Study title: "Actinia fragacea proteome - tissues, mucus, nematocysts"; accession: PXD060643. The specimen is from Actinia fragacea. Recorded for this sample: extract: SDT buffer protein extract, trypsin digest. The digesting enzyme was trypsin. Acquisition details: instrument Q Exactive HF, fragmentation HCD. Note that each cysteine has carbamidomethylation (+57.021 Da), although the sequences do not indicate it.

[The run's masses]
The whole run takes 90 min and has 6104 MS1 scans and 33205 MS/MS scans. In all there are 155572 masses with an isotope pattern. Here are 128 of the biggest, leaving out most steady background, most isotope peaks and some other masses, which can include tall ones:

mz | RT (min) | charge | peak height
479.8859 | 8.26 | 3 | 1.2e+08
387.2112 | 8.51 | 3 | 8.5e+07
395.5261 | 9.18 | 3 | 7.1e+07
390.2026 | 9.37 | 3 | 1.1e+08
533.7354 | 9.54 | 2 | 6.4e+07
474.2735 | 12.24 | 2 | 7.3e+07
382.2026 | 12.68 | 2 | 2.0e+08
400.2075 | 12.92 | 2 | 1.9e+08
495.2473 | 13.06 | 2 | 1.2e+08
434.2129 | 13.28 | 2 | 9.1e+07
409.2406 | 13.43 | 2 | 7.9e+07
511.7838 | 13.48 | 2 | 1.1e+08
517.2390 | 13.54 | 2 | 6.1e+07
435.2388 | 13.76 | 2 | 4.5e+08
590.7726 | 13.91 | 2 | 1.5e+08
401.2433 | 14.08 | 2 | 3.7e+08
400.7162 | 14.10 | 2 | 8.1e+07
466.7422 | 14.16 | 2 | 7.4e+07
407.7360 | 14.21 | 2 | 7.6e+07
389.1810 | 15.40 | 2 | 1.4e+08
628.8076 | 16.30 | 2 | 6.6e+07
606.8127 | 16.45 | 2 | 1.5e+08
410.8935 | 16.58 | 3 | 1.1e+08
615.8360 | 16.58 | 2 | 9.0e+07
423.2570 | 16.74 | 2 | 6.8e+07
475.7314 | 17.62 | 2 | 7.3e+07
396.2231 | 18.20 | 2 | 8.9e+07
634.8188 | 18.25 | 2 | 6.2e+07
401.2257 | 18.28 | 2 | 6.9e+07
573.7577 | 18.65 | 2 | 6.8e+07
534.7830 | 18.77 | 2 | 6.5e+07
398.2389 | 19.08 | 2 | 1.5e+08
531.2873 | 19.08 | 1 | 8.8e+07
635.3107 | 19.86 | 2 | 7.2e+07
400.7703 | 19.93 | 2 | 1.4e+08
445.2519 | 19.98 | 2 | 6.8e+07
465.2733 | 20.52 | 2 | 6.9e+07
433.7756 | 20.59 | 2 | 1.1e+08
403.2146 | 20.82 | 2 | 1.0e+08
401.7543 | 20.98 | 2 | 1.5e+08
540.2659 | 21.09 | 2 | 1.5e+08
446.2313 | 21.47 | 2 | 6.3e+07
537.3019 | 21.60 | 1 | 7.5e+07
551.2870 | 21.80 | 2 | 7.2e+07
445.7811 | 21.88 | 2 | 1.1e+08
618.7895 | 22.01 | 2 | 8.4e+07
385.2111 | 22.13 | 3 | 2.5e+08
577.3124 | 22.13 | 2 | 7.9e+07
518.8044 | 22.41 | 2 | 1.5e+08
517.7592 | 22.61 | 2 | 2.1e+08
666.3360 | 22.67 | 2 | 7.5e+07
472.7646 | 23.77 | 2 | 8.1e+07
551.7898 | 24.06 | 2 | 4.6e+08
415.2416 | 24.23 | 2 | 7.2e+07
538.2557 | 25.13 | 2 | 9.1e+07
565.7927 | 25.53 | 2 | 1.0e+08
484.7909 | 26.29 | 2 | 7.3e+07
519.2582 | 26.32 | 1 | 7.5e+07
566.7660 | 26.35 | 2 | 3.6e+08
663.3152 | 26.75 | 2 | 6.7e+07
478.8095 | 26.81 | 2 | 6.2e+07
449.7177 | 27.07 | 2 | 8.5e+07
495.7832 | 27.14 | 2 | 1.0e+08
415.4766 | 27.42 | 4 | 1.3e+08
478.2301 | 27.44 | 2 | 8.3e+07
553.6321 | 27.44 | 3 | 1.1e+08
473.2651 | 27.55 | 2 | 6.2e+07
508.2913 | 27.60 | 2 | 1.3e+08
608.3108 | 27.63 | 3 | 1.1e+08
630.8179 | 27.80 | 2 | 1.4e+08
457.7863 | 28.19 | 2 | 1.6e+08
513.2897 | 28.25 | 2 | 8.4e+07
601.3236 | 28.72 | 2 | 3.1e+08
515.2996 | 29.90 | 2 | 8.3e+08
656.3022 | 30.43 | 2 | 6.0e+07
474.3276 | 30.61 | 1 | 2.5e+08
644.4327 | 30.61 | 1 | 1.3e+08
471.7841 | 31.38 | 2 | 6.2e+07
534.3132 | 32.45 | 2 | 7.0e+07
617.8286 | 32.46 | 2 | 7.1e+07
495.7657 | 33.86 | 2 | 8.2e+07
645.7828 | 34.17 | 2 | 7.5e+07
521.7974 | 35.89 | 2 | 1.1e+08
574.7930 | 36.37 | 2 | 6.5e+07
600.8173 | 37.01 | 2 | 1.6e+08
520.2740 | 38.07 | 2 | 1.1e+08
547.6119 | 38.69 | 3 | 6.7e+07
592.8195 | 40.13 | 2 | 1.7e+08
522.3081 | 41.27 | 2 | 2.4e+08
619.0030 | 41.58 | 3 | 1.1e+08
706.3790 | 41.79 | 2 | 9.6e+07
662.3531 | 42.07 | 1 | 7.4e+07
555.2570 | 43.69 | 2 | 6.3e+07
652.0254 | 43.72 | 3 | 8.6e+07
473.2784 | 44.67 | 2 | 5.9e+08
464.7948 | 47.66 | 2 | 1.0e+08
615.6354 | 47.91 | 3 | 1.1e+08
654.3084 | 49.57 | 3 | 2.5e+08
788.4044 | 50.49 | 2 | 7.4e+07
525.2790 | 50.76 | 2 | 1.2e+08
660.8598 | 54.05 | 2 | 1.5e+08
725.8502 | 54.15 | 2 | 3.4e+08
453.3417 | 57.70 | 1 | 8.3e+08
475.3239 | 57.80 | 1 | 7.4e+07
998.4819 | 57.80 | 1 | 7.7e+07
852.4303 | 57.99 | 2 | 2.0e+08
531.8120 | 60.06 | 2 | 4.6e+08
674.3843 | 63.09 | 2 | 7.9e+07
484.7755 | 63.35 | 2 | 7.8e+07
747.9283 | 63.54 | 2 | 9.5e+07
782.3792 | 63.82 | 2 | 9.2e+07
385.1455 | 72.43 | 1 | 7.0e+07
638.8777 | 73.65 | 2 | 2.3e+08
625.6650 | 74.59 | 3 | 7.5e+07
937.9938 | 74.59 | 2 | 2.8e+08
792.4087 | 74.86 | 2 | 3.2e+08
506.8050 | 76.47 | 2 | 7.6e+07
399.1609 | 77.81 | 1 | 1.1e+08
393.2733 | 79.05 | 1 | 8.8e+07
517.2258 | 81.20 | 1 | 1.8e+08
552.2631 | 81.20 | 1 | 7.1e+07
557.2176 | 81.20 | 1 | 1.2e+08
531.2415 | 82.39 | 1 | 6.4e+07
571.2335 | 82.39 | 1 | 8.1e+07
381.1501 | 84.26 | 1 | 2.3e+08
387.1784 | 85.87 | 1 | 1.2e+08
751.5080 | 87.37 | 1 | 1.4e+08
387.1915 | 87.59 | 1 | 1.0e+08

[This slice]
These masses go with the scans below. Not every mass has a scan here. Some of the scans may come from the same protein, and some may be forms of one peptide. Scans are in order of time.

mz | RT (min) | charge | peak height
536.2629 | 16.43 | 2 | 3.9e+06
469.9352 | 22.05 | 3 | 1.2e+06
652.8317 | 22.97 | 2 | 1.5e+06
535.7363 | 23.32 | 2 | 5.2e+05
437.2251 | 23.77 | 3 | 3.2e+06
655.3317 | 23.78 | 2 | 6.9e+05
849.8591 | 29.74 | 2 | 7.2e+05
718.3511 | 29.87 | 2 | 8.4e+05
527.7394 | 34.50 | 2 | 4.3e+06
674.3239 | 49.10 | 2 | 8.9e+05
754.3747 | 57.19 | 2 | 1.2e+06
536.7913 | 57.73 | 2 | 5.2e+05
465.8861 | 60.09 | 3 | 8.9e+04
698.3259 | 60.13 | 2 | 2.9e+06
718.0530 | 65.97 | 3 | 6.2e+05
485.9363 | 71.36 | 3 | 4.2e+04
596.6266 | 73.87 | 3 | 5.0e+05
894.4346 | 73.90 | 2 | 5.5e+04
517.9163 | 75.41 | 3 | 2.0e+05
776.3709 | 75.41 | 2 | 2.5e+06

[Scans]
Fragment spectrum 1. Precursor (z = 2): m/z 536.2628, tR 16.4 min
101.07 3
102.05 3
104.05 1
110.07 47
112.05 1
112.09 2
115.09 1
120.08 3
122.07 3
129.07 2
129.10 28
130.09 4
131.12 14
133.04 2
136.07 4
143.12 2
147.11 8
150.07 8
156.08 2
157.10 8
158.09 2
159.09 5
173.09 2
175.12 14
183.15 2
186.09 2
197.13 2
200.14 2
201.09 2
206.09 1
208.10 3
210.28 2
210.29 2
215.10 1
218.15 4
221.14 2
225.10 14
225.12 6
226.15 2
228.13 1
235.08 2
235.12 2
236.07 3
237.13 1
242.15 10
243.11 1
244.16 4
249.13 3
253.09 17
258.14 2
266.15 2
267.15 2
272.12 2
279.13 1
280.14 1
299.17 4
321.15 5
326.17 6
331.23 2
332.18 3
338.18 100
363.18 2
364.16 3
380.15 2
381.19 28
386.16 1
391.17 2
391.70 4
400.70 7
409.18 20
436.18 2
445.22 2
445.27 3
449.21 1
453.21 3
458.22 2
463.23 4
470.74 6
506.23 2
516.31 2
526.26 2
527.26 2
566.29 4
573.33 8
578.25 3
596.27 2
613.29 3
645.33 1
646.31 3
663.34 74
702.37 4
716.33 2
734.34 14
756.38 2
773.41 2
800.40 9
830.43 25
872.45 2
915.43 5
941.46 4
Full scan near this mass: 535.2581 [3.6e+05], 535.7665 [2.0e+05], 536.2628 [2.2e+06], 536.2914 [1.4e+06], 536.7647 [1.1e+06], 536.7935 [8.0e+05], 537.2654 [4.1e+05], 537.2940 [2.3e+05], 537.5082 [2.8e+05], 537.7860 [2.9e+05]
Top hit: GVDHPIDYR
Probability: 99%
From: Synaptic vesicle membrane protein VAT-1 homolog (LOC116295166, A0A6P8I1L8, Actinia tenebrosa)
Ion assignments: 110.07 immonium H, 112.09 immonium R-NH3, 129.10 a2+, 136.07 immonium Y, 157.10 b2+, 158.09 y1-NH3+, 175.12 y1+, 215.10 internal VD, 225.10 internal DH-CO, 235.12 internal HP, 253.09 internal DH, 272.12 b3+, 321.15 y2-NH3+, 326.17 internal PID, 332.18 y5++, 338.18 y2+, 381.19 a4+, 391.17 b4-H2O+, 391.70 y6-H2O++, 400.70 y6++, 409.18 b4+, 436.18 y3-NH3+, 449.21 b8++, 453.21 y3+, 458.22 y7++, 463.23 internal DHPI, 506.23 b5+, 527.26 precursor-H2O++, 566.29 y4+, 645.33 y5-H2O+, 646.31 y5-NH3+, 663.34 y5+, 716.33 b7-H2O+, 734.34 b7+, 800.40 y6+, 915.43 y7+

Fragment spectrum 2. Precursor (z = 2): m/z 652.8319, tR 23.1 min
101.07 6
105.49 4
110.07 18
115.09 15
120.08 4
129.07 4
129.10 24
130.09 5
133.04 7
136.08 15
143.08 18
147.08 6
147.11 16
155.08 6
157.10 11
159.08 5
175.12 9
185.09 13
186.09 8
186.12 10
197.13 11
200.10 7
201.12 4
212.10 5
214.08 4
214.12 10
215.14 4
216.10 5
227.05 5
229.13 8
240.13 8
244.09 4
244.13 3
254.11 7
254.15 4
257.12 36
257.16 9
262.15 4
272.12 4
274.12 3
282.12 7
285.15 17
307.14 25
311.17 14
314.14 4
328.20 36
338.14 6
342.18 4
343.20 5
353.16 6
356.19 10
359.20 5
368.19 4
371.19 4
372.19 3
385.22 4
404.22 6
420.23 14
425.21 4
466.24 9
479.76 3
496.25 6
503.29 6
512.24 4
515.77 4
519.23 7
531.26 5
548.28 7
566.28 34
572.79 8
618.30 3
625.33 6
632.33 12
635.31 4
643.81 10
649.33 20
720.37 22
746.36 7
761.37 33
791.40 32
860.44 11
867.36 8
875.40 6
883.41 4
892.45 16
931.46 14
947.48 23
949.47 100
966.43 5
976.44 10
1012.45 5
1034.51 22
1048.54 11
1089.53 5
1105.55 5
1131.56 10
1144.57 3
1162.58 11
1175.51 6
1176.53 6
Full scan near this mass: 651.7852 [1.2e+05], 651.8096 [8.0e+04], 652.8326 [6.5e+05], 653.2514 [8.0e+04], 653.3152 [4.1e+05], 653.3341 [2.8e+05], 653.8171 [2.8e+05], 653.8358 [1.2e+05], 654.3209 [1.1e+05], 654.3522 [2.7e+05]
Top hit: AAGGVGTAATQLCK
Probability: 99%
From: Synaptic vesicle membrane protein VAT-1 homolog (LOC116295166, A0A6P8I1L8, Actinia tenebrosa)
Ion assignments: 101.07 immonium Q, 115.09 a2+, 129.07 internal AG, 129.10 y1-H2O+, 130.09 y1-NH3+, 133.04 immonium C(cam), 143.08 b2+, 147.11 y1+, 157.10 internal GV, 159.08 internal GT, 186.09 internal AGG, 200.10 b3+, 214.12 internal GGV, 229.13 a4+, 244.13 internal TAA, 257.12 b4+, 274.12 internal LC, 285.15 internal AGGV, 307.14 y2+, 328.20 a5+, 343.20 internal TQL, 356.19 b5+, 372.19 internal AATQ, 420.23 y3+, 466.24 y9-H2O++, 496.25 b7-H2O+, 515.77 y10-H2O++, 531.26 y4-NH3+, 548.28 y4+, 572.79 y12-H2O++, 649.33 y5+, 720.37 y6+, 791.40 y7+, 892.45 y8+, 931.46 y9-H2O+, 949.47 y9+, 1048.54 y10+, 1105.55 y11+, 1144.57 y12-H2O+, 1162.58 y12+

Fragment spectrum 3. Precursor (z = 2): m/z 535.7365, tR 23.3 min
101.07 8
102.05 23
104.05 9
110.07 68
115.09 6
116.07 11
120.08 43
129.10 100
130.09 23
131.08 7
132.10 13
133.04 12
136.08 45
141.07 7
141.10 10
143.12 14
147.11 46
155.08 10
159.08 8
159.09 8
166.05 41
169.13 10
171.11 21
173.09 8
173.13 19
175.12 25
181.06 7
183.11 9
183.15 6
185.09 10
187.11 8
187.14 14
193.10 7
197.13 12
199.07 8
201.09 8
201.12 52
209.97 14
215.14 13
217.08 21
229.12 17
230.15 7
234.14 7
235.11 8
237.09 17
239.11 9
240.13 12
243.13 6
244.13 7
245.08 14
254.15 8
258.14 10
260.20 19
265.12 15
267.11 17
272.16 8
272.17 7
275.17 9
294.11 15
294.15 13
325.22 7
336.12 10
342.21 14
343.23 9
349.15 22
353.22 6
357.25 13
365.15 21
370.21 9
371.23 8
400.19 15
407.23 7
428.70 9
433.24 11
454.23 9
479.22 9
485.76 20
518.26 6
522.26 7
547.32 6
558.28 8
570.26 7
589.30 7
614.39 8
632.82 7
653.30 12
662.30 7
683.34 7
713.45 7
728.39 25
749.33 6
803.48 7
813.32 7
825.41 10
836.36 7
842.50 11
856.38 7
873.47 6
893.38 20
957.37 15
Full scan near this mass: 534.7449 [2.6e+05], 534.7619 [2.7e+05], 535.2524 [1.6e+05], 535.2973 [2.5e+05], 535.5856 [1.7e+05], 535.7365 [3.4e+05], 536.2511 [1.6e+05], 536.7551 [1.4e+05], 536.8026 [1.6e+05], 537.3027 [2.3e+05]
Top hit: LGSCMDIM[Oxidation]K
Probability: 90%
From: cAMP-dependent protein kinase type II regulatory subunit (LOC116305393, A0A6P8IVX7, Actinia tenebrosa)
Ion assignments: 104.05 immonium M, 129.10 y1-H2O+, 130.09 y1-NH3+, 133.04 immonium C(cam), 143.12 a2+, 147.11 y1+, 171.11 b2+, 230.15 a3+, 240.13 b3-H2O+, 258.14 b3+, 294.15 y2+, 343.23 y3-CH4SO+, 407.23 y3+, 522.26 y4+, 589.30 y5-CH4SO+, 653.30 y5+, 749.33 y6-CH4SO+, 813.32 y6+, 836.36 y7-CH4SO+, 893.38 y8-CH4SO+

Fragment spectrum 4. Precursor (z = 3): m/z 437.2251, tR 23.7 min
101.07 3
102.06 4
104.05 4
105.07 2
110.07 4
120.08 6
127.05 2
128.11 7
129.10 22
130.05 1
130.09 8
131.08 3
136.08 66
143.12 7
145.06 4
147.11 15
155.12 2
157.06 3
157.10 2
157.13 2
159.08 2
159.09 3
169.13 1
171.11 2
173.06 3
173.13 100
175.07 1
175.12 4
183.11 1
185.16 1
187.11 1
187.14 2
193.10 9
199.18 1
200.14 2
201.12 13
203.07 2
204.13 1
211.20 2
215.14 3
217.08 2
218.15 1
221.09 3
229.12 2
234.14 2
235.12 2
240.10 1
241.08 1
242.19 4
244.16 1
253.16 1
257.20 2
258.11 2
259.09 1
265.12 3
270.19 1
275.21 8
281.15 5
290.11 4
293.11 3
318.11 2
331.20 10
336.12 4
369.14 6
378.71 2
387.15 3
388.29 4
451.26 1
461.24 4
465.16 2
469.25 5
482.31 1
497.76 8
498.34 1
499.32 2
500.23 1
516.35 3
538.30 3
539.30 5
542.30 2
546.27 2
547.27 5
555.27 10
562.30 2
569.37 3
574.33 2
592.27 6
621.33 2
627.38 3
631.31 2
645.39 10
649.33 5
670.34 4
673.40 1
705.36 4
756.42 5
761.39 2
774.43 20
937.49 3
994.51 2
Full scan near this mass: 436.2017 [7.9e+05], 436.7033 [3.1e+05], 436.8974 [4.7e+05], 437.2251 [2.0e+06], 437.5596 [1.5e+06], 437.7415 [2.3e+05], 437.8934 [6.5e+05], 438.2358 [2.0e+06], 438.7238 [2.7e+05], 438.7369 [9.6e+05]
Top hit: SIDGYEEQLKK
Probability: 99%
From: cAMP-dependent protein kinase type II regulatory subunit (LOC116305393, A0A6P8IVX7, Actinia tenebrosa)
Ion assignments: 101.07 immonium Q, 102.06 immonium E, 129.10 y1-H2O+, 130.09 y1-NH3+, 136.08 immonium Y, 145.06 internal DG-CO, 147.11 y1+, 173.06 internal DG, 173.13 a2+, 183.11 b2-H2O+, 193.10 internal GY-CO, 201.12 b2+, 221.09 internal GY, 229.12 internal ID, 240.10 internal EQ-H2O, 241.08 internal EE-H2O, 242.19 internal LK, 257.20 y2-H2O+, 258.11 internal EQ, 259.09 internal EE, 265.12 internal YE-CO, 275.21 y2+, 293.11 internal YE, 336.12 internal DGY, 369.14 internal EEQ-H2O, 378.71 y6-H2O++, 387.15 internal EEQ, 388.29 y3+, 465.16 internal DGYE, 469.25 y7++, 497.76 y8++, 498.34 y4-H2O+, 499.32 y4-NH3+, 500.23 internal EEQL, 516.35 y4+, 546.27 y9-H2O++, 555.27 y9++, 627.38 y5-H2O+, 645.39 y5+, 756.42 y6-H2O+, 774.43 y6+, 937.49 y7+, 994.51 y8+

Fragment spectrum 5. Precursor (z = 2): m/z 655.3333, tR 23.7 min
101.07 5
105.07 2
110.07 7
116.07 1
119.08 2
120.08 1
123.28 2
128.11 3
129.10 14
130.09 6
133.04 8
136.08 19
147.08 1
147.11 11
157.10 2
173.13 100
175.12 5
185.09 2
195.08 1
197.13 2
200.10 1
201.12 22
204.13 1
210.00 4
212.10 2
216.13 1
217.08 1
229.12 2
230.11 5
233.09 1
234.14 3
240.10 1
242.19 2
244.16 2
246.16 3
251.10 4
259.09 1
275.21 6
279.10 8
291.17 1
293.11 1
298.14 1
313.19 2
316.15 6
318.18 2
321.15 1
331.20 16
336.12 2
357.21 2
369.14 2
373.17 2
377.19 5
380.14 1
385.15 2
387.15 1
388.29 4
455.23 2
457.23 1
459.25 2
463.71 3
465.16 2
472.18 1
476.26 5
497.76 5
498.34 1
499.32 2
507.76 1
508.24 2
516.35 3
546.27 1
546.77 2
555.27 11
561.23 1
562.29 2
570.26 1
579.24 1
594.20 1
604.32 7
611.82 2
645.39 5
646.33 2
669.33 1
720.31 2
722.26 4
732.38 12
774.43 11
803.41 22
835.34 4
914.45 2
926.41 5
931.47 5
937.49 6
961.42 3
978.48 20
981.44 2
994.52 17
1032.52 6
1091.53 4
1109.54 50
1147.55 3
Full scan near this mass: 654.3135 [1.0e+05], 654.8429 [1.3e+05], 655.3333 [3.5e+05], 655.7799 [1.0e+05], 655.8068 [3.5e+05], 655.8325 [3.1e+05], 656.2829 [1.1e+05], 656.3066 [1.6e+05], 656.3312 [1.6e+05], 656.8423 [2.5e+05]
Same neutral mass as scan 4, in a different charge state and at about the same time. Shared peaks include scan 4's y3+, y4+, y5+, y6+, y7+, y8+, y8++ and y9++.
Top hit: SIDGYEEQLKK
Probability: 99%
From: cAMP-dependent protein kinase type II regulatory subunit (LOC116305393, A0A6P8IVX7, Actinia tenebrosa)
Ion assignments: 101.07 immonium Q, 129.10 y1-H2O+, 130.09 y1-NH3+, 136.08 immonium Y, 147.11 y1+, 173.13 a2+, 201.12 b2+, 229.12 internal ID, 242.19 internal LK, 259.09 internal EE, 275.21 y2+, 293.11 internal YE, 298.14 b3-H2O+, 316.15 b3+, 336.12 internal DGY, 369.14 internal EEQ-H2O, 373.17 b4+, 387.15 internal EEQ, 388.29 y3+, 465.16 internal DGYE, 497.76 y8++, 498.34 y4-H2O+, 499.32 y4-NH3+, 516.35 y4+, 546.27 y9-H2O++, 546.77 y9-H2O++ 13C, 555.27 y9++, 611.82 y10++, 645.39 y5+, 646.33 precursor-H2O++, 774.43 y6+, 937.49 y7+, 994.52 y8+, 1091.53 y9-H2O+, 1109.54 y9+

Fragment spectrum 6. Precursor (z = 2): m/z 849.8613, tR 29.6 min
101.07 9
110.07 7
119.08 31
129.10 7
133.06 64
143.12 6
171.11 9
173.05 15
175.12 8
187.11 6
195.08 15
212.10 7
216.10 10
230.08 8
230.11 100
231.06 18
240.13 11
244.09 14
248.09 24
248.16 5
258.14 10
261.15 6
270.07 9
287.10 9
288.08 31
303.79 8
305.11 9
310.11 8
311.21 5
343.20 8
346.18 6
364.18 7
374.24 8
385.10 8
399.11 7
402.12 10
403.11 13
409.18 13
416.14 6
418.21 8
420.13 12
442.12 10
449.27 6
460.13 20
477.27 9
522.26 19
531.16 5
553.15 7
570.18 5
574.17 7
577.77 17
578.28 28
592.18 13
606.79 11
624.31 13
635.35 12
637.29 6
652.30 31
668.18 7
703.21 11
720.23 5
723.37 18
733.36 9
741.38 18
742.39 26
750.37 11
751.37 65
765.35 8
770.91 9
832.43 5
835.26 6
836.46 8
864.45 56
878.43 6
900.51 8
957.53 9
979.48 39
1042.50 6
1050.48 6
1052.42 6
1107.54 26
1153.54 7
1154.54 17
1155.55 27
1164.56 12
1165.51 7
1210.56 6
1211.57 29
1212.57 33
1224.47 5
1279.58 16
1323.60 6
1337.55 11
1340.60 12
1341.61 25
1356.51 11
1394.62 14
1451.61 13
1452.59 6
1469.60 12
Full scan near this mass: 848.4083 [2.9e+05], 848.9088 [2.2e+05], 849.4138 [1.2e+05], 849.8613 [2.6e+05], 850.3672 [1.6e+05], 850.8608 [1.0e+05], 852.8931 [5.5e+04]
Top hit: TQIGDHVIDQGDDGDN
Probability: 99%
From: cAMP-dependent protein kinase type II regulatory subunit (LOC116305393, A0A6P8IVX7, Actinia tenebrosa)
Ion assignments: 101.07 immonium Q, 110.07 immonium H, 133.06 y1+, 143.12 internal IG-CO, 171.11 internal IG, 173.05 internal GD, 212.10 b2-H2O+, 216.10 internal DQ-CO, 230.08 y2-H2O+, 230.11 b2+, 231.06 y2-NH3+, 244.09 internal DQ, 248.09 y2+, 287.10 y3-H2O+, 288.08 y3-NH3+, 305.11 y3+, 310.11 internal GDH, 343.20 b3+, 402.12 y4-H2O+, 403.11 y4-NH3+, 409.18 internal GDHV, 416.14 internal DQGD, 420.13 y4+, 574.17 y6-H2O+, 592.18 y6+, 624.31 a6+, 652.30 b6+, 703.21 y7-NH3+, 720.23 y7+, 723.37 a7+, 733.36 b7-H2O+, 751.37 b7+, 835.26 y8+, 836.46 a8+, 864.45 b8+, 979.48 b9+, 1107.54 b10+, 1164.56 b11+, 1279.58 b12+, 1356.51 y13+, 1394.62 b13+, 1452.59 y14-NH3+, 1469.60 y14+

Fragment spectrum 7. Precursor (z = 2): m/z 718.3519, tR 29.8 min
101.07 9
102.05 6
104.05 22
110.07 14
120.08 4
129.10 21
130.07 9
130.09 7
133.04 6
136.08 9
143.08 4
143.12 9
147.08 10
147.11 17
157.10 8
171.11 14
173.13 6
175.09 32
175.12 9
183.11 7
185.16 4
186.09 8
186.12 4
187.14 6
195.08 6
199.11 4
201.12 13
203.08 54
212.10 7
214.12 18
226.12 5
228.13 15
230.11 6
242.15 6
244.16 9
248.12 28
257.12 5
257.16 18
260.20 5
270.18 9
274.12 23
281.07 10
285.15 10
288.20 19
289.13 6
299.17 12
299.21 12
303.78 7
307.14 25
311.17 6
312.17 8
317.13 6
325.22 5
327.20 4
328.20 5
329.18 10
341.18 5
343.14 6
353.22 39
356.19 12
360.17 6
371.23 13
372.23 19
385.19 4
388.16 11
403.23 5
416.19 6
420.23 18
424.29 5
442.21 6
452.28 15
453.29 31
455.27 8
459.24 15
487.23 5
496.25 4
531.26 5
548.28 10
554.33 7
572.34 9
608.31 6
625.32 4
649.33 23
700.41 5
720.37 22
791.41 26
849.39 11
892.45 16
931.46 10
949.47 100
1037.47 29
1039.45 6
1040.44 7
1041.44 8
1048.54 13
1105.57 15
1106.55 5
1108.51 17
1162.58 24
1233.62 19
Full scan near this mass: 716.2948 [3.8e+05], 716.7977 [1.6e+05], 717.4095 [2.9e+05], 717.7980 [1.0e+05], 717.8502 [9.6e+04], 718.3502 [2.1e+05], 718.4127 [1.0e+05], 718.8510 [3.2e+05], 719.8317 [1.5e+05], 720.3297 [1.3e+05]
Against scan 2, the neutral mass is about 131.04 Da heavier. Recurring here: that scan's y5+, y6+, y7+, y8+, y9+, y10+, y11+ and y12+. Moved by the same mass: that scan's b2+ to 274.12 (b3+ here), b4+ to 388.16 (b5+ here), b5+ to 487.23 (b6+ here).
Top hit: MAAGGVGTAATQLCK
Probability: 99%
From: Synaptic vesicle membrane protein VAT-1 homolog (LOC116295166, A0A6P8I1L8, Actinia tenebrosa)
Ion assignments: 101.07 immonium Q, 104.05 immonium M, 129.10 y1-H2O+, 130.09 y1-NH3+, 133.04 immonium C(cam), 143.08 internal AA, 147.11 y1+, 157.10 internal GV, 175.09 a2+, 186.09 internal AGG, 203.08 b2+, 212.10 internal TQ-H2O, 214.12 internal GGV, 230.11 internal TQ, 242.15 internal QL, 257.12 internal AAGG, 274.12 b3+, 285.15 internal AGGV, 289.13 y2-H2O+, 307.14 y2+, 329.18 internal VGTA, 360.17 a5+, 388.16 b5+, 420.23 y3+, 459.24 a6+, 487.23 b6+, 531.26 y4-NH3+, 548.28 y4+, 608.31 y13-H2O++, 649.33 y5+, 720.37 y6+, 791.41 y7+, 892.45 y8+, 931.46 y9-H2O+, 949.47 y9+, 1048.54 y10+, 1105.57 y11+, 1162.58 y12+, 1233.62 y13+

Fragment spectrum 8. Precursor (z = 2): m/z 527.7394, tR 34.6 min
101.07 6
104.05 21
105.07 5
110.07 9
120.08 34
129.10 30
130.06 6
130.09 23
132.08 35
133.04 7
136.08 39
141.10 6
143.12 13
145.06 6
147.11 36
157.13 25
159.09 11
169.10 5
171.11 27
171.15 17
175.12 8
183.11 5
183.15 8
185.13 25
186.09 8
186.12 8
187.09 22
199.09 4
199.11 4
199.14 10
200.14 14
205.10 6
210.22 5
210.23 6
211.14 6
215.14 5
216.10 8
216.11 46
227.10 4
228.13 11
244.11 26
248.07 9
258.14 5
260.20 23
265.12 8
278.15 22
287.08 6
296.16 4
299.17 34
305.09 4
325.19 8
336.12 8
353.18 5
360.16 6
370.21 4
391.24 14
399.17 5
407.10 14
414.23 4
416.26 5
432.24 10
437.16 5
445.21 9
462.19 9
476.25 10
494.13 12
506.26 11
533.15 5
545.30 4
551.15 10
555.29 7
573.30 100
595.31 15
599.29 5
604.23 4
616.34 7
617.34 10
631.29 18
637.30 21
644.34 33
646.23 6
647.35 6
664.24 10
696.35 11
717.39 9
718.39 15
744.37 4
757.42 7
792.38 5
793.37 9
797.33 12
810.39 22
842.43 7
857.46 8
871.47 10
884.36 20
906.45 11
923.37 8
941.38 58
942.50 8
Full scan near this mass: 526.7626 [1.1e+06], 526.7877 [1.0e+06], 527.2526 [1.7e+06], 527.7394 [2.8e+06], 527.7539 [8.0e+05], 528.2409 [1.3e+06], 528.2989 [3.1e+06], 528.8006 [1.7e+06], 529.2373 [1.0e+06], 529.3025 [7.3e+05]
Against scan 3, the neutral mass is about 15.99 Da lighter. Recurring here: that scan's b2+, b3+ and y1+. Shifted by that mass: that scan's y2+ to 278.15, y3+ to 391.24, y4+ to 506.26, y5+ to 637.30, y6+ to 797.33.
Top hit: LGSCMDIMK
Probability: 99%
From: cAMP-dependent protein kinase type II regulatory subunit (LOC116305393, A0A6P8IVX7, Actinia tenebrosa)
Ion assignments: 104.05 immonium M, 129.10 y1-H2O+, 130.09 y1-NH3+, 133.04 immonium C(cam), 143.12 a2+, 147.11 y1+, 171.11 b2+, 258.14 b3+, 278.15 y2+, 287.08 internal GSC-H2O, 305.09 internal GSC, 360.16 internal MDI, 391.24 y3+, 399.17 y6++, 407.10 internal CMD, 462.19 y8-H2O++, 494.13 internal SCMD, 506.26 y4+, 637.30 y5+, 646.23 b6-H2O+, 664.24 b6+, 797.33 y6+, 884.36 y7+, 923.37 y8-H2O+, 941.38 y8+

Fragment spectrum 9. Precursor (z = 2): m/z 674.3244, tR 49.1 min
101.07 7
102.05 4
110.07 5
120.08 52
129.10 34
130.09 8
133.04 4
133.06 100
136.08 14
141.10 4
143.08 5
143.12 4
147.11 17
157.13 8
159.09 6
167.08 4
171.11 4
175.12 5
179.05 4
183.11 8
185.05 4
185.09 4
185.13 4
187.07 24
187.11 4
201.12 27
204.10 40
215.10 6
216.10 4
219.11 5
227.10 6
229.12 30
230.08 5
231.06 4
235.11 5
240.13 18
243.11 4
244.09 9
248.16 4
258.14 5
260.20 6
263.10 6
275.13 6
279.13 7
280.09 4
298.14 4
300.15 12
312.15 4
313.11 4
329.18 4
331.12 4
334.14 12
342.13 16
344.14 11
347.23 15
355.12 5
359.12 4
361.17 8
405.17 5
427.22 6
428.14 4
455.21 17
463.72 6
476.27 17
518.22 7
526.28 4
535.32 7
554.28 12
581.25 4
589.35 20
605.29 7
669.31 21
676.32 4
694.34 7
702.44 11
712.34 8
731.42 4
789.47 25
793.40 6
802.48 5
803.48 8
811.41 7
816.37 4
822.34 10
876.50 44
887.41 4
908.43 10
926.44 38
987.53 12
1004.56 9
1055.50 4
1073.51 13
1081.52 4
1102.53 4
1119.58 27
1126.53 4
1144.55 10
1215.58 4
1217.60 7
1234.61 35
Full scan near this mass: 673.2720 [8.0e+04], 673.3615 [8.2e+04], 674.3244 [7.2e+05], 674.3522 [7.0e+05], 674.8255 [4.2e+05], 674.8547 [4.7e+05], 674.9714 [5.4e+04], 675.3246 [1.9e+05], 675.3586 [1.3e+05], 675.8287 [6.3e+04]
Top hit: EKPEDIVDFAAN
Probability: 99%
From: cAMP-dependent protein kinase type II regulatory subunit (LOC116305393, A0A6P8IVX7, Actinia tenebrosa)
Ion assignments: 102.05 a1+, 120.08 immonium F, 133.06 y1+, 187.07 y2-NH3+, 204.10 y2+, 240.13 b2-H2O+, 258.14 b2+, 275.13 y3+, 334.14 internal DFA, 342.13 internal PED, 405.17 y4-NH3+, 455.21 b8-NH3++, 463.72 b8++, 554.28 internal PEDIV, 581.25 b5-H2O+, 669.31 internal PEDIVD, 694.34 b6-H2O+, 712.34 b6+, 793.40 b7-H2O+, 811.41 b7+, 908.43 b8-H2O+, 926.44 b8+, 1055.50 b9-H2O+, 1073.51 b9+, 1126.53 b10-H2O+, 1144.55 b10+, 1215.58 b11+

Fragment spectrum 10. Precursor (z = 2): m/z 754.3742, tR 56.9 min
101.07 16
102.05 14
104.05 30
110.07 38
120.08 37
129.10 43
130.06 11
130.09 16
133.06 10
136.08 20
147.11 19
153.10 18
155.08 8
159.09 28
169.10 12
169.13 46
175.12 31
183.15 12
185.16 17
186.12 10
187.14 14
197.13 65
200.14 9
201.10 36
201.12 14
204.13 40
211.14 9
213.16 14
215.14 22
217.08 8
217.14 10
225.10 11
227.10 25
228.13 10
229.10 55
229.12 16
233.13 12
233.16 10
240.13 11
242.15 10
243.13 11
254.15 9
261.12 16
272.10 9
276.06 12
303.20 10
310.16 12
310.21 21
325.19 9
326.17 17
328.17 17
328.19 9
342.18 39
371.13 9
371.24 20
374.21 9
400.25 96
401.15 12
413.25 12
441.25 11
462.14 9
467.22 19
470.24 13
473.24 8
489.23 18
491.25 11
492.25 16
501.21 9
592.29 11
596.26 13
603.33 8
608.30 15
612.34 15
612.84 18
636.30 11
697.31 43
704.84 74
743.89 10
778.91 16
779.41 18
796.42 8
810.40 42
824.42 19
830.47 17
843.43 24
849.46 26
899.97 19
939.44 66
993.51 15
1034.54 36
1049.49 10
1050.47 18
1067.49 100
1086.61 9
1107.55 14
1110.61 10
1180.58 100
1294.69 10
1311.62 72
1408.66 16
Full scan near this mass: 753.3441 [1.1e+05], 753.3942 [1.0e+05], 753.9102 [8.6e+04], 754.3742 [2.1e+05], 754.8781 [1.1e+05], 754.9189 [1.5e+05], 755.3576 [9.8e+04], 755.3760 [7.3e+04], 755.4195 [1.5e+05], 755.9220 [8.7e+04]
Top hit: VPMLQEITEYER
Probability: 99%
From: cAMP-dependent protein kinase type II regulatory subunit (LOC116305393, A0A6P8IVX7, Actinia tenebrosa)
Ion assignments: 101.07 immonium Q, 102.05 immonium E, 104.05 immonium M, 136.08 immonium Y, 169.13 a2+, 175.12 y1+, 197.13 b2+, 310.16 b3-H2O+, 328.17 b3+, 342.18 internal PML, 413.25 a4+, 441.25 b4+, 467.22 y3+, 470.24 internal PMLQ, 596.26 y4+, 697.31 y5+, 704.84 y11++, 810.40 y6+, 939.44 y7+, 1049.49 y8-H2O+, 1050.47 y8-NH3+, 1067.49 y8+, 1180.58 y9+, 1311.62 y10+, 1408.66 y11+

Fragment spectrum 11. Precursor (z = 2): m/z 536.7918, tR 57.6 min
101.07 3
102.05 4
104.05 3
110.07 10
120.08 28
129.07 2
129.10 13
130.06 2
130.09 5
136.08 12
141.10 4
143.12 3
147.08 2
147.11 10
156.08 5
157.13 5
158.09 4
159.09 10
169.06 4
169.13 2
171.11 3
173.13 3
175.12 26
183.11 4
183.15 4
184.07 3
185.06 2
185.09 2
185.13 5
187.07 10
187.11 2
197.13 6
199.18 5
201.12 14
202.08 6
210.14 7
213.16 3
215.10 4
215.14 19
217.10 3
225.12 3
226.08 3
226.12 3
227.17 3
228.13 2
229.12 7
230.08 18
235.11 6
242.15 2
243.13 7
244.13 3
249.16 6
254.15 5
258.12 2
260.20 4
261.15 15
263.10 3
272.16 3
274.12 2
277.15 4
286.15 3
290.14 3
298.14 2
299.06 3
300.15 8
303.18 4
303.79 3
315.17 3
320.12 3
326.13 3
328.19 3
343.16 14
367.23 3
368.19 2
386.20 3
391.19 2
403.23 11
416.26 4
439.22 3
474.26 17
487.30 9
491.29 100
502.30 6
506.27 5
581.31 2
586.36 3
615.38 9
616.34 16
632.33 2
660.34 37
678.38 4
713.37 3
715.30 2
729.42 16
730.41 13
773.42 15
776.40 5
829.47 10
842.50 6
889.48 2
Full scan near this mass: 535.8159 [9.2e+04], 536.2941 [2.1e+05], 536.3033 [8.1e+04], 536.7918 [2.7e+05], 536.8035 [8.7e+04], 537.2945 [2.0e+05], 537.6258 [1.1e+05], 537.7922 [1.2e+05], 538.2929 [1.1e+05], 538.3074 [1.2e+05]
Top hit: EGILWALDR
Probability: 99%
From: cAMP-dependent protein kinase type II regulatory subunit (LOC116305393, A0A6P8IVX7, Actinia tenebrosa)
Ion assignments: 102.05 a1+, 158.09 y1-NH3+, 159.09 immonium W, 169.06 b2-H2O+, 175.12 y1+, 187.07 b2+, 272.16 a3+, 290.14 y2+, 300.15 b3+, 386.20 y3-NH3+, 403.23 y3+, 474.26 y4+, 581.31 b5-H2O+, 660.34 y5+, 773.42 y6+

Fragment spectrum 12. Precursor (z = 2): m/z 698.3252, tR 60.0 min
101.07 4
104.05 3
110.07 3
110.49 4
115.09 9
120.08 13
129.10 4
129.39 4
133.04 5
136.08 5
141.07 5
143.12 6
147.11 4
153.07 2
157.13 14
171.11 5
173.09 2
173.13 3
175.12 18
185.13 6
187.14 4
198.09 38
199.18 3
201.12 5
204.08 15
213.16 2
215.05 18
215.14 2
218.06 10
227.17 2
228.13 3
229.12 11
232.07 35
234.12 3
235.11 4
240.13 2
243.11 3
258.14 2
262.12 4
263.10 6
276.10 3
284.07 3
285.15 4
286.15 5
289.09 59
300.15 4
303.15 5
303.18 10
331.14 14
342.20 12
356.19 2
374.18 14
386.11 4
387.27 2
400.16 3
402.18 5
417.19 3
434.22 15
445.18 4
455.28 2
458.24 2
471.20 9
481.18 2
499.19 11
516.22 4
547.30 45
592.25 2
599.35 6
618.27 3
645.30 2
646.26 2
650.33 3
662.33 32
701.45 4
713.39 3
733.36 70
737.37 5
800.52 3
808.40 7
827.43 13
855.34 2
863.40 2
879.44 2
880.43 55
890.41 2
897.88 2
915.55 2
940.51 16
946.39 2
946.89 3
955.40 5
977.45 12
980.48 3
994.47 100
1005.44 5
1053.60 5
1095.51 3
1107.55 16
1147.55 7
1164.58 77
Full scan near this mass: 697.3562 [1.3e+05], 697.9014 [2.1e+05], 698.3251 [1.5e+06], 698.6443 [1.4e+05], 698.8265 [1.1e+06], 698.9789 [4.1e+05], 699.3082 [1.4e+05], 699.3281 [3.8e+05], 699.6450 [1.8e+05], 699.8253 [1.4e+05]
Top hit: ACGLNFADLMQR
Probability: 99%
From: Synaptic vesicle membrane protein VAT-1 homolog (LOC116295166, A0A6P8I1L8, Actinia tenebrosa)
Ion assignments: 101.07 immonium Q, 104.05 immonium M, 120.08 immonium F, 133.04 immonium C(cam), 143.12 internal GL-CO, 171.11 internal GL, 175.12 y1+, 201.12 internal DL-CO, 204.08 a2+, 218.06 internal CG, 228.13 internal LN, 229.12 internal DL, 232.07 b2+, 234.12 internal NF-CO, 262.12 internal NF, 285.15 internal GLN, 286.15 y2-NH3+, 289.09 b3+, 300.15 internal ADL, 303.18 y2+, 331.14 internal CGL, 374.18 a4+, 402.18 b4+, 417.19 y3-NH3+, 434.22 y3+, 445.18 internal CGLN, 499.19 b5-NH3+, 516.22 b5+, 547.30 y4+, 645.30 y5-NH3+, 646.26 b6-NH3+, 662.33 y5+, 733.36 y6+, 863.40 y7-NH3+, 880.43 y7+, 977.45 y8-NH3+, 994.47 y8+, 1107.55 y9+, 1147.55 y10-NH3+, 1164.58 y10+

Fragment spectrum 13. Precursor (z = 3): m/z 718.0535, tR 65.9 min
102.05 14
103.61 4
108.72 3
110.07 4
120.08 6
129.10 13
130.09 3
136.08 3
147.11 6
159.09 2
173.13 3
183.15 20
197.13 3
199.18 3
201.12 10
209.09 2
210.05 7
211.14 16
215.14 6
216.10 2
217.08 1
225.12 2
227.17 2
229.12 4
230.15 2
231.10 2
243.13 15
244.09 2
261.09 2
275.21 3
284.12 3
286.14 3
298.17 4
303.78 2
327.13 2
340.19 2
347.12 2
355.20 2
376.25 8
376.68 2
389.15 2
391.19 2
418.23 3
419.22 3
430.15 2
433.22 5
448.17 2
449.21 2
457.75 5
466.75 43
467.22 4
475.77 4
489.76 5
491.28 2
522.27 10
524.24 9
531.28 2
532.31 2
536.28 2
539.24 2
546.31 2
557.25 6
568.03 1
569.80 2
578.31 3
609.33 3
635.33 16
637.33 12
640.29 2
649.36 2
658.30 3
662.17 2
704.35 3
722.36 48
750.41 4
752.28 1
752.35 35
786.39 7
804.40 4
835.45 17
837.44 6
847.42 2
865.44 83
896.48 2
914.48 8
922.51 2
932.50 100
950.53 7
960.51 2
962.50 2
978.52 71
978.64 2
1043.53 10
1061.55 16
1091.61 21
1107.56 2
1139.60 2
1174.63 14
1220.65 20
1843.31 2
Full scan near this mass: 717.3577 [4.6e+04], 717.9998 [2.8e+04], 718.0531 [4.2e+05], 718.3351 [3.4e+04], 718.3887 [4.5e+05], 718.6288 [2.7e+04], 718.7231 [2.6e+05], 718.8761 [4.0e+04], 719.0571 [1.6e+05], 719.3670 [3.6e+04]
Top hit: no reliable match

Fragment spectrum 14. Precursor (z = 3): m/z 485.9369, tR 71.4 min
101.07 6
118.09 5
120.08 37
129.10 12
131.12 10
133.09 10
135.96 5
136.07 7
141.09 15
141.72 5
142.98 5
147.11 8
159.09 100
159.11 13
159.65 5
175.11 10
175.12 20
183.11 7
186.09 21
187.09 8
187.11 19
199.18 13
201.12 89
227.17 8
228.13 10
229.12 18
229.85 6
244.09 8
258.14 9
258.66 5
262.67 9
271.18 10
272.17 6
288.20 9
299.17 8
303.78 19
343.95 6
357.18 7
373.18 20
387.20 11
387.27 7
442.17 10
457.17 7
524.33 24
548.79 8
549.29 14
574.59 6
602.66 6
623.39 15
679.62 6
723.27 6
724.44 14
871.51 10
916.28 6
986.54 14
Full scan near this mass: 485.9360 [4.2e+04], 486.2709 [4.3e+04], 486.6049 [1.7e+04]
Top hit: DLLQDFTVHVLR
Probability: 99%
From: cAMP-dependent protein kinase type II regulatory subunit (LOC116305393, A0A6P8IVX7, Actinia tenebrosa)
Ion assignments: 101.07 immonium Q, 120.08 immonium F, 175.12 y1+, 201.12 a2+, 229.12 b2+, 262.67 y4++, 271.18 y2-NH3+, 288.20 y2+, 357.18 internal LQD, 387.27 y3+, 524.33 y4+, 548.79 y9-H2O++, 549.29 y9-NH3++, 623.39 y5+, 724.44 y6+, 871.51 y7+, 986.54 y8+

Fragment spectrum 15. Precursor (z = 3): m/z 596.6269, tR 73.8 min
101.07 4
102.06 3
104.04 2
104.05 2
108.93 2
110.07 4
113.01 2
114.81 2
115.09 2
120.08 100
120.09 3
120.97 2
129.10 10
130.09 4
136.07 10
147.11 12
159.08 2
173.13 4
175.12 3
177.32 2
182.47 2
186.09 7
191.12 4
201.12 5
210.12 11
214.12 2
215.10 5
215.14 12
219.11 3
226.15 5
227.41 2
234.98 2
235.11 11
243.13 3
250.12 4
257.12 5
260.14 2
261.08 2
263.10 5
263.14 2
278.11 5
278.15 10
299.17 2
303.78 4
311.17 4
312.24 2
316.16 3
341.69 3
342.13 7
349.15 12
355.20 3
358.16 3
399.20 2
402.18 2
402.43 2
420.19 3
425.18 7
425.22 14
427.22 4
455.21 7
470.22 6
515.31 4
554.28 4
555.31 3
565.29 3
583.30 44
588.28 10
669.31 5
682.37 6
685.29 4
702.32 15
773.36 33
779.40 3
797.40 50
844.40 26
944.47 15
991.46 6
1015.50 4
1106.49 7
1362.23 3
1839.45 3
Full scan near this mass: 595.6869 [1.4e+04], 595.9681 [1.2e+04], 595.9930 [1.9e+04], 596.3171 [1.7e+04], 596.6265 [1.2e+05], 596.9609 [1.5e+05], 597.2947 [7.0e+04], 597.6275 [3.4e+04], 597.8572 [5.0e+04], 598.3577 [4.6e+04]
Top hit: KPEDIVDFAANYFMK
Probability: 99%
From: cAMP-dependent protein kinase type II regulatory subunit (LOC116305393, A0A6P8IVX7, Actinia tenebrosa)
Ion assignments: 102.06 immonium E, 104.05 immonium M, 120.08 immonium F, 129.10 y1-H2O+, 130.09 y1-NH3+, 136.07 immonium Y, 147.11 y1+, 186.09 internal AN, 191.12 internal FA-CO, 215.10 internal VD, 219.11 internal FA, 226.15 b2+, 235.11 internal DF-CO, 250.12 internal NY-CO, 257.12 internal AAN, 260.14 y2-H2O+, 263.10 internal DF, 278.11 internal NY, 278.15 y2+, 341.69 b6++, 342.13 internal PED, 349.15 internal ANY, 355.20 b3+, 358.16 internal EDI, 399.20 b7++, 420.19 internal AANY, 425.18 internal NYF, 425.22 y3+, 455.21 internal PEDI, 470.22 b4+, 554.28 internal PEDIV, 555.31 a5+, 565.29 b5-H2O+, 583.30 b5+, 588.28 y4+, 669.31 internal PEDIVD, 682.37 b6+, 685.29 y5-NH3+, 702.32 y5+, 773.36 y6+, 797.40 b7+, 844.40 y7+, 944.47 b8+, 991.46 y8+, 1015.50 b9+, 1106.49 y9+

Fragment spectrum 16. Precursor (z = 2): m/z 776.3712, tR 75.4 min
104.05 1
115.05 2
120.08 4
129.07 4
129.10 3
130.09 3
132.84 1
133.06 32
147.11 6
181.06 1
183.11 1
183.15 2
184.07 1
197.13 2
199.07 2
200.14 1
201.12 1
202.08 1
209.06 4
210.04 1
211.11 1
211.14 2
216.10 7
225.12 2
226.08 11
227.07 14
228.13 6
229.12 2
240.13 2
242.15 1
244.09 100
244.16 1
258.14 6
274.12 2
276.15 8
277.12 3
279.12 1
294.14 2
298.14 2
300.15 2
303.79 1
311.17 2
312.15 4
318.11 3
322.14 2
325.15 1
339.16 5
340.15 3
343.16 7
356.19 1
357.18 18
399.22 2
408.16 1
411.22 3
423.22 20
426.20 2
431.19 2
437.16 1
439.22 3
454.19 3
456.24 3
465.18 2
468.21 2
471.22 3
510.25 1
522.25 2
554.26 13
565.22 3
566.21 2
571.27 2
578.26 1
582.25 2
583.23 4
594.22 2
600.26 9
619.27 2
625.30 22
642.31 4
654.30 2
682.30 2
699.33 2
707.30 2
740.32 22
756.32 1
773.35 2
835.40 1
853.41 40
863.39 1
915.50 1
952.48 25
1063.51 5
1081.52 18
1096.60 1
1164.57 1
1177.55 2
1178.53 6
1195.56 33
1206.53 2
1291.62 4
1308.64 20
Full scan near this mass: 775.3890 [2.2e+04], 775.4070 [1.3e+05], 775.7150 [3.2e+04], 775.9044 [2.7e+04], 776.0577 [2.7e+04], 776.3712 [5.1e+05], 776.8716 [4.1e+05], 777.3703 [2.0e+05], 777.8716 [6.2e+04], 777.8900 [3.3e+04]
Top hit: DQLNEVLDAMFEK
Probability: 99%
From: cAMP-dependent protein kinase type II regulatory subunit (LOC116305393, A0A6P8IVX7, Actinia tenebrosa)
Ion assignments: 104.05 immonium M, 120.08 immonium F, 129.10 y1-H2O+, 130.09 y1-NH3+, 147.11 y1+, 200.14 internal LN-CO, 201.12 internal EV-CO, 211.11 internal EV-H2O, 216.10 a2+, 226.08 b2-H2O+, 227.07 b2-NH3+, 228.13 internal LN, 229.12 internal EV, 242.15 internal QL, 244.09 b2+, 258.14 y2-H2O+, 276.15 y2+, 277.12 internal FE, 279.12 internal MF, 300.15 internal LDA, 318.11 internal DAM, 325.15 internal NEV-H2O, 339.16 b3-H2O+, 340.15 b3-NH3+, 343.16 internal NEV, 356.19 internal QLN, 357.18 b3+, 399.22 internal VLDA, 408.16 internal MFE, 423.22 y3+, 431.19 internal LDAM, 454.19 b4-NH3+, 456.24 internal LNEV, 465.18 internal DAMF, 471.22 b4+, 554.26 y4+, 582.25 b5-H2O+, 583.23 b5-NH3+, 600.26 b5+, 625.30 y5+, 682.30 b6-NH3+, 699.33 b6+, 740.32 y6+, 835.40 y7-H2O+, 853.41 y7+, 952.48 y8+, 1063.51 y9-H2O+, 1081.52 y9+, 1177.55 y10-H2O+, 1178.53 y10-NH3+, 1195.56 y10+, 1291.62 y11-NH3+, 1308.64 y11+

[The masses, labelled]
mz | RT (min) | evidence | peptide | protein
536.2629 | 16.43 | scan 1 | GVDHPIDYR | Synaptic vesicle membrane protein VAT-1 homolog (A0A6P8I1L8)
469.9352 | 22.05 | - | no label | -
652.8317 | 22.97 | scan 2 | AAGGVGTAATQLCK | Synaptic vesicle membrane protein VAT-1 homolog (A0A6P8I1L8)
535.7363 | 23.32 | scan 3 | LGSCMDIM[Oxidation]K | cAMP-dependent protein kinase type II regulatory subunit (A0A6P8IVX7)
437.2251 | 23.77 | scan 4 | SIDGYEEQLKK | cAMP-dependent protein kinase type II regulatory subunit (A0A6P8IVX7)
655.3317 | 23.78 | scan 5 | SIDGYEEQLKK | cAMP-dependent protein kinase type II regulatory subunit (A0A6P8IVX7)
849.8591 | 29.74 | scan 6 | TQIGDHVIDQGDDGDN | cAMP-dependent protein kinase type II regulatory subunit (A0A6P8IVX7)
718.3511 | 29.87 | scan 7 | MAAGGVGTAATQLCK | Synaptic vesicle membrane protein VAT-1 homolog (A0A6P8I1L8)
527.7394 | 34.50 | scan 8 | LGSCMDIMK | cAMP-dependent protein kinase type II regulatory subunit (A0A6P8IVX7)
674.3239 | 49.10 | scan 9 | EKPEDIVDFAAN | cAMP-dependent protein kinase type II regulatory subunit (A0A6P8IVX7)
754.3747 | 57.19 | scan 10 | VPMLQEITEYER | cAMP-dependent protein kinase type II regulatory subunit (A0A6P8IVX7)
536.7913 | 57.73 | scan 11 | EGILWALDR | cAMP-dependent protein kinase type II regulatory subunit (A0A6P8IVX7)
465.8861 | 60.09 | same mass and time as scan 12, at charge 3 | ACGLNFADLMQR | Synaptic vesicle membrane protein VAT-1 homolog (A0A6P8I1L8)
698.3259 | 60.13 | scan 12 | ACGLNFADLMQR | Synaptic vesicle membrane protein VAT-1 homolog (A0A6P8I1L8)
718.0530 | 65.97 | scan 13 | no label | -
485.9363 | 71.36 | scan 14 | DLLQDFTVHVLR | cAMP-dependent protein kinase type II regulatory subunit (A0A6P8IVX7)
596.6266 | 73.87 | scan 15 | KPEDIVDFAANYFMK | cAMP-dependent protein kinase type II regulatory subunit (A0A6P8IVX7)
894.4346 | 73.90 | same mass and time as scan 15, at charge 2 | KPEDIVDFAANYFMK | cAMP-dependent protein kinase type II regulatory subunit (A0A6P8IVX7)
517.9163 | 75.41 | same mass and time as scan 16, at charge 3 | DQLNEVLDAMFEK | cAMP-dependent protein kinase type II regulatory subunit (A0A6P8IVX7)
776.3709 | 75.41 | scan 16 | DQLNEVLDAMFEK | cAMP-dependent protein kinase type II regulatory subunit (A0A6P8IVX7)

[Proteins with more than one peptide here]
- Scans 1, 2, 7 and 12: 4 peptides of Synaptic vesicle membrane protein VAT-1 homolog (LOC116295166, A0A6P8I1L8, Actinia tenebrosa). These scans cover residues 75-86, 186-200 and 223-231 of its 422 residues.
- Scans 3, 4, 5, 6, 8, 9, 10, 11, 14, 15 and 16: 9 peptides of cAMP-dependent protein kinase type II regulatory subunit (LOC116305393, A0A6P8IVX7, Actinia tenebrosa). These scans cover residues 11-38, 138-150, 152-167, 218-226, 251-262, 358-366 and 368-378 of its 387 residues.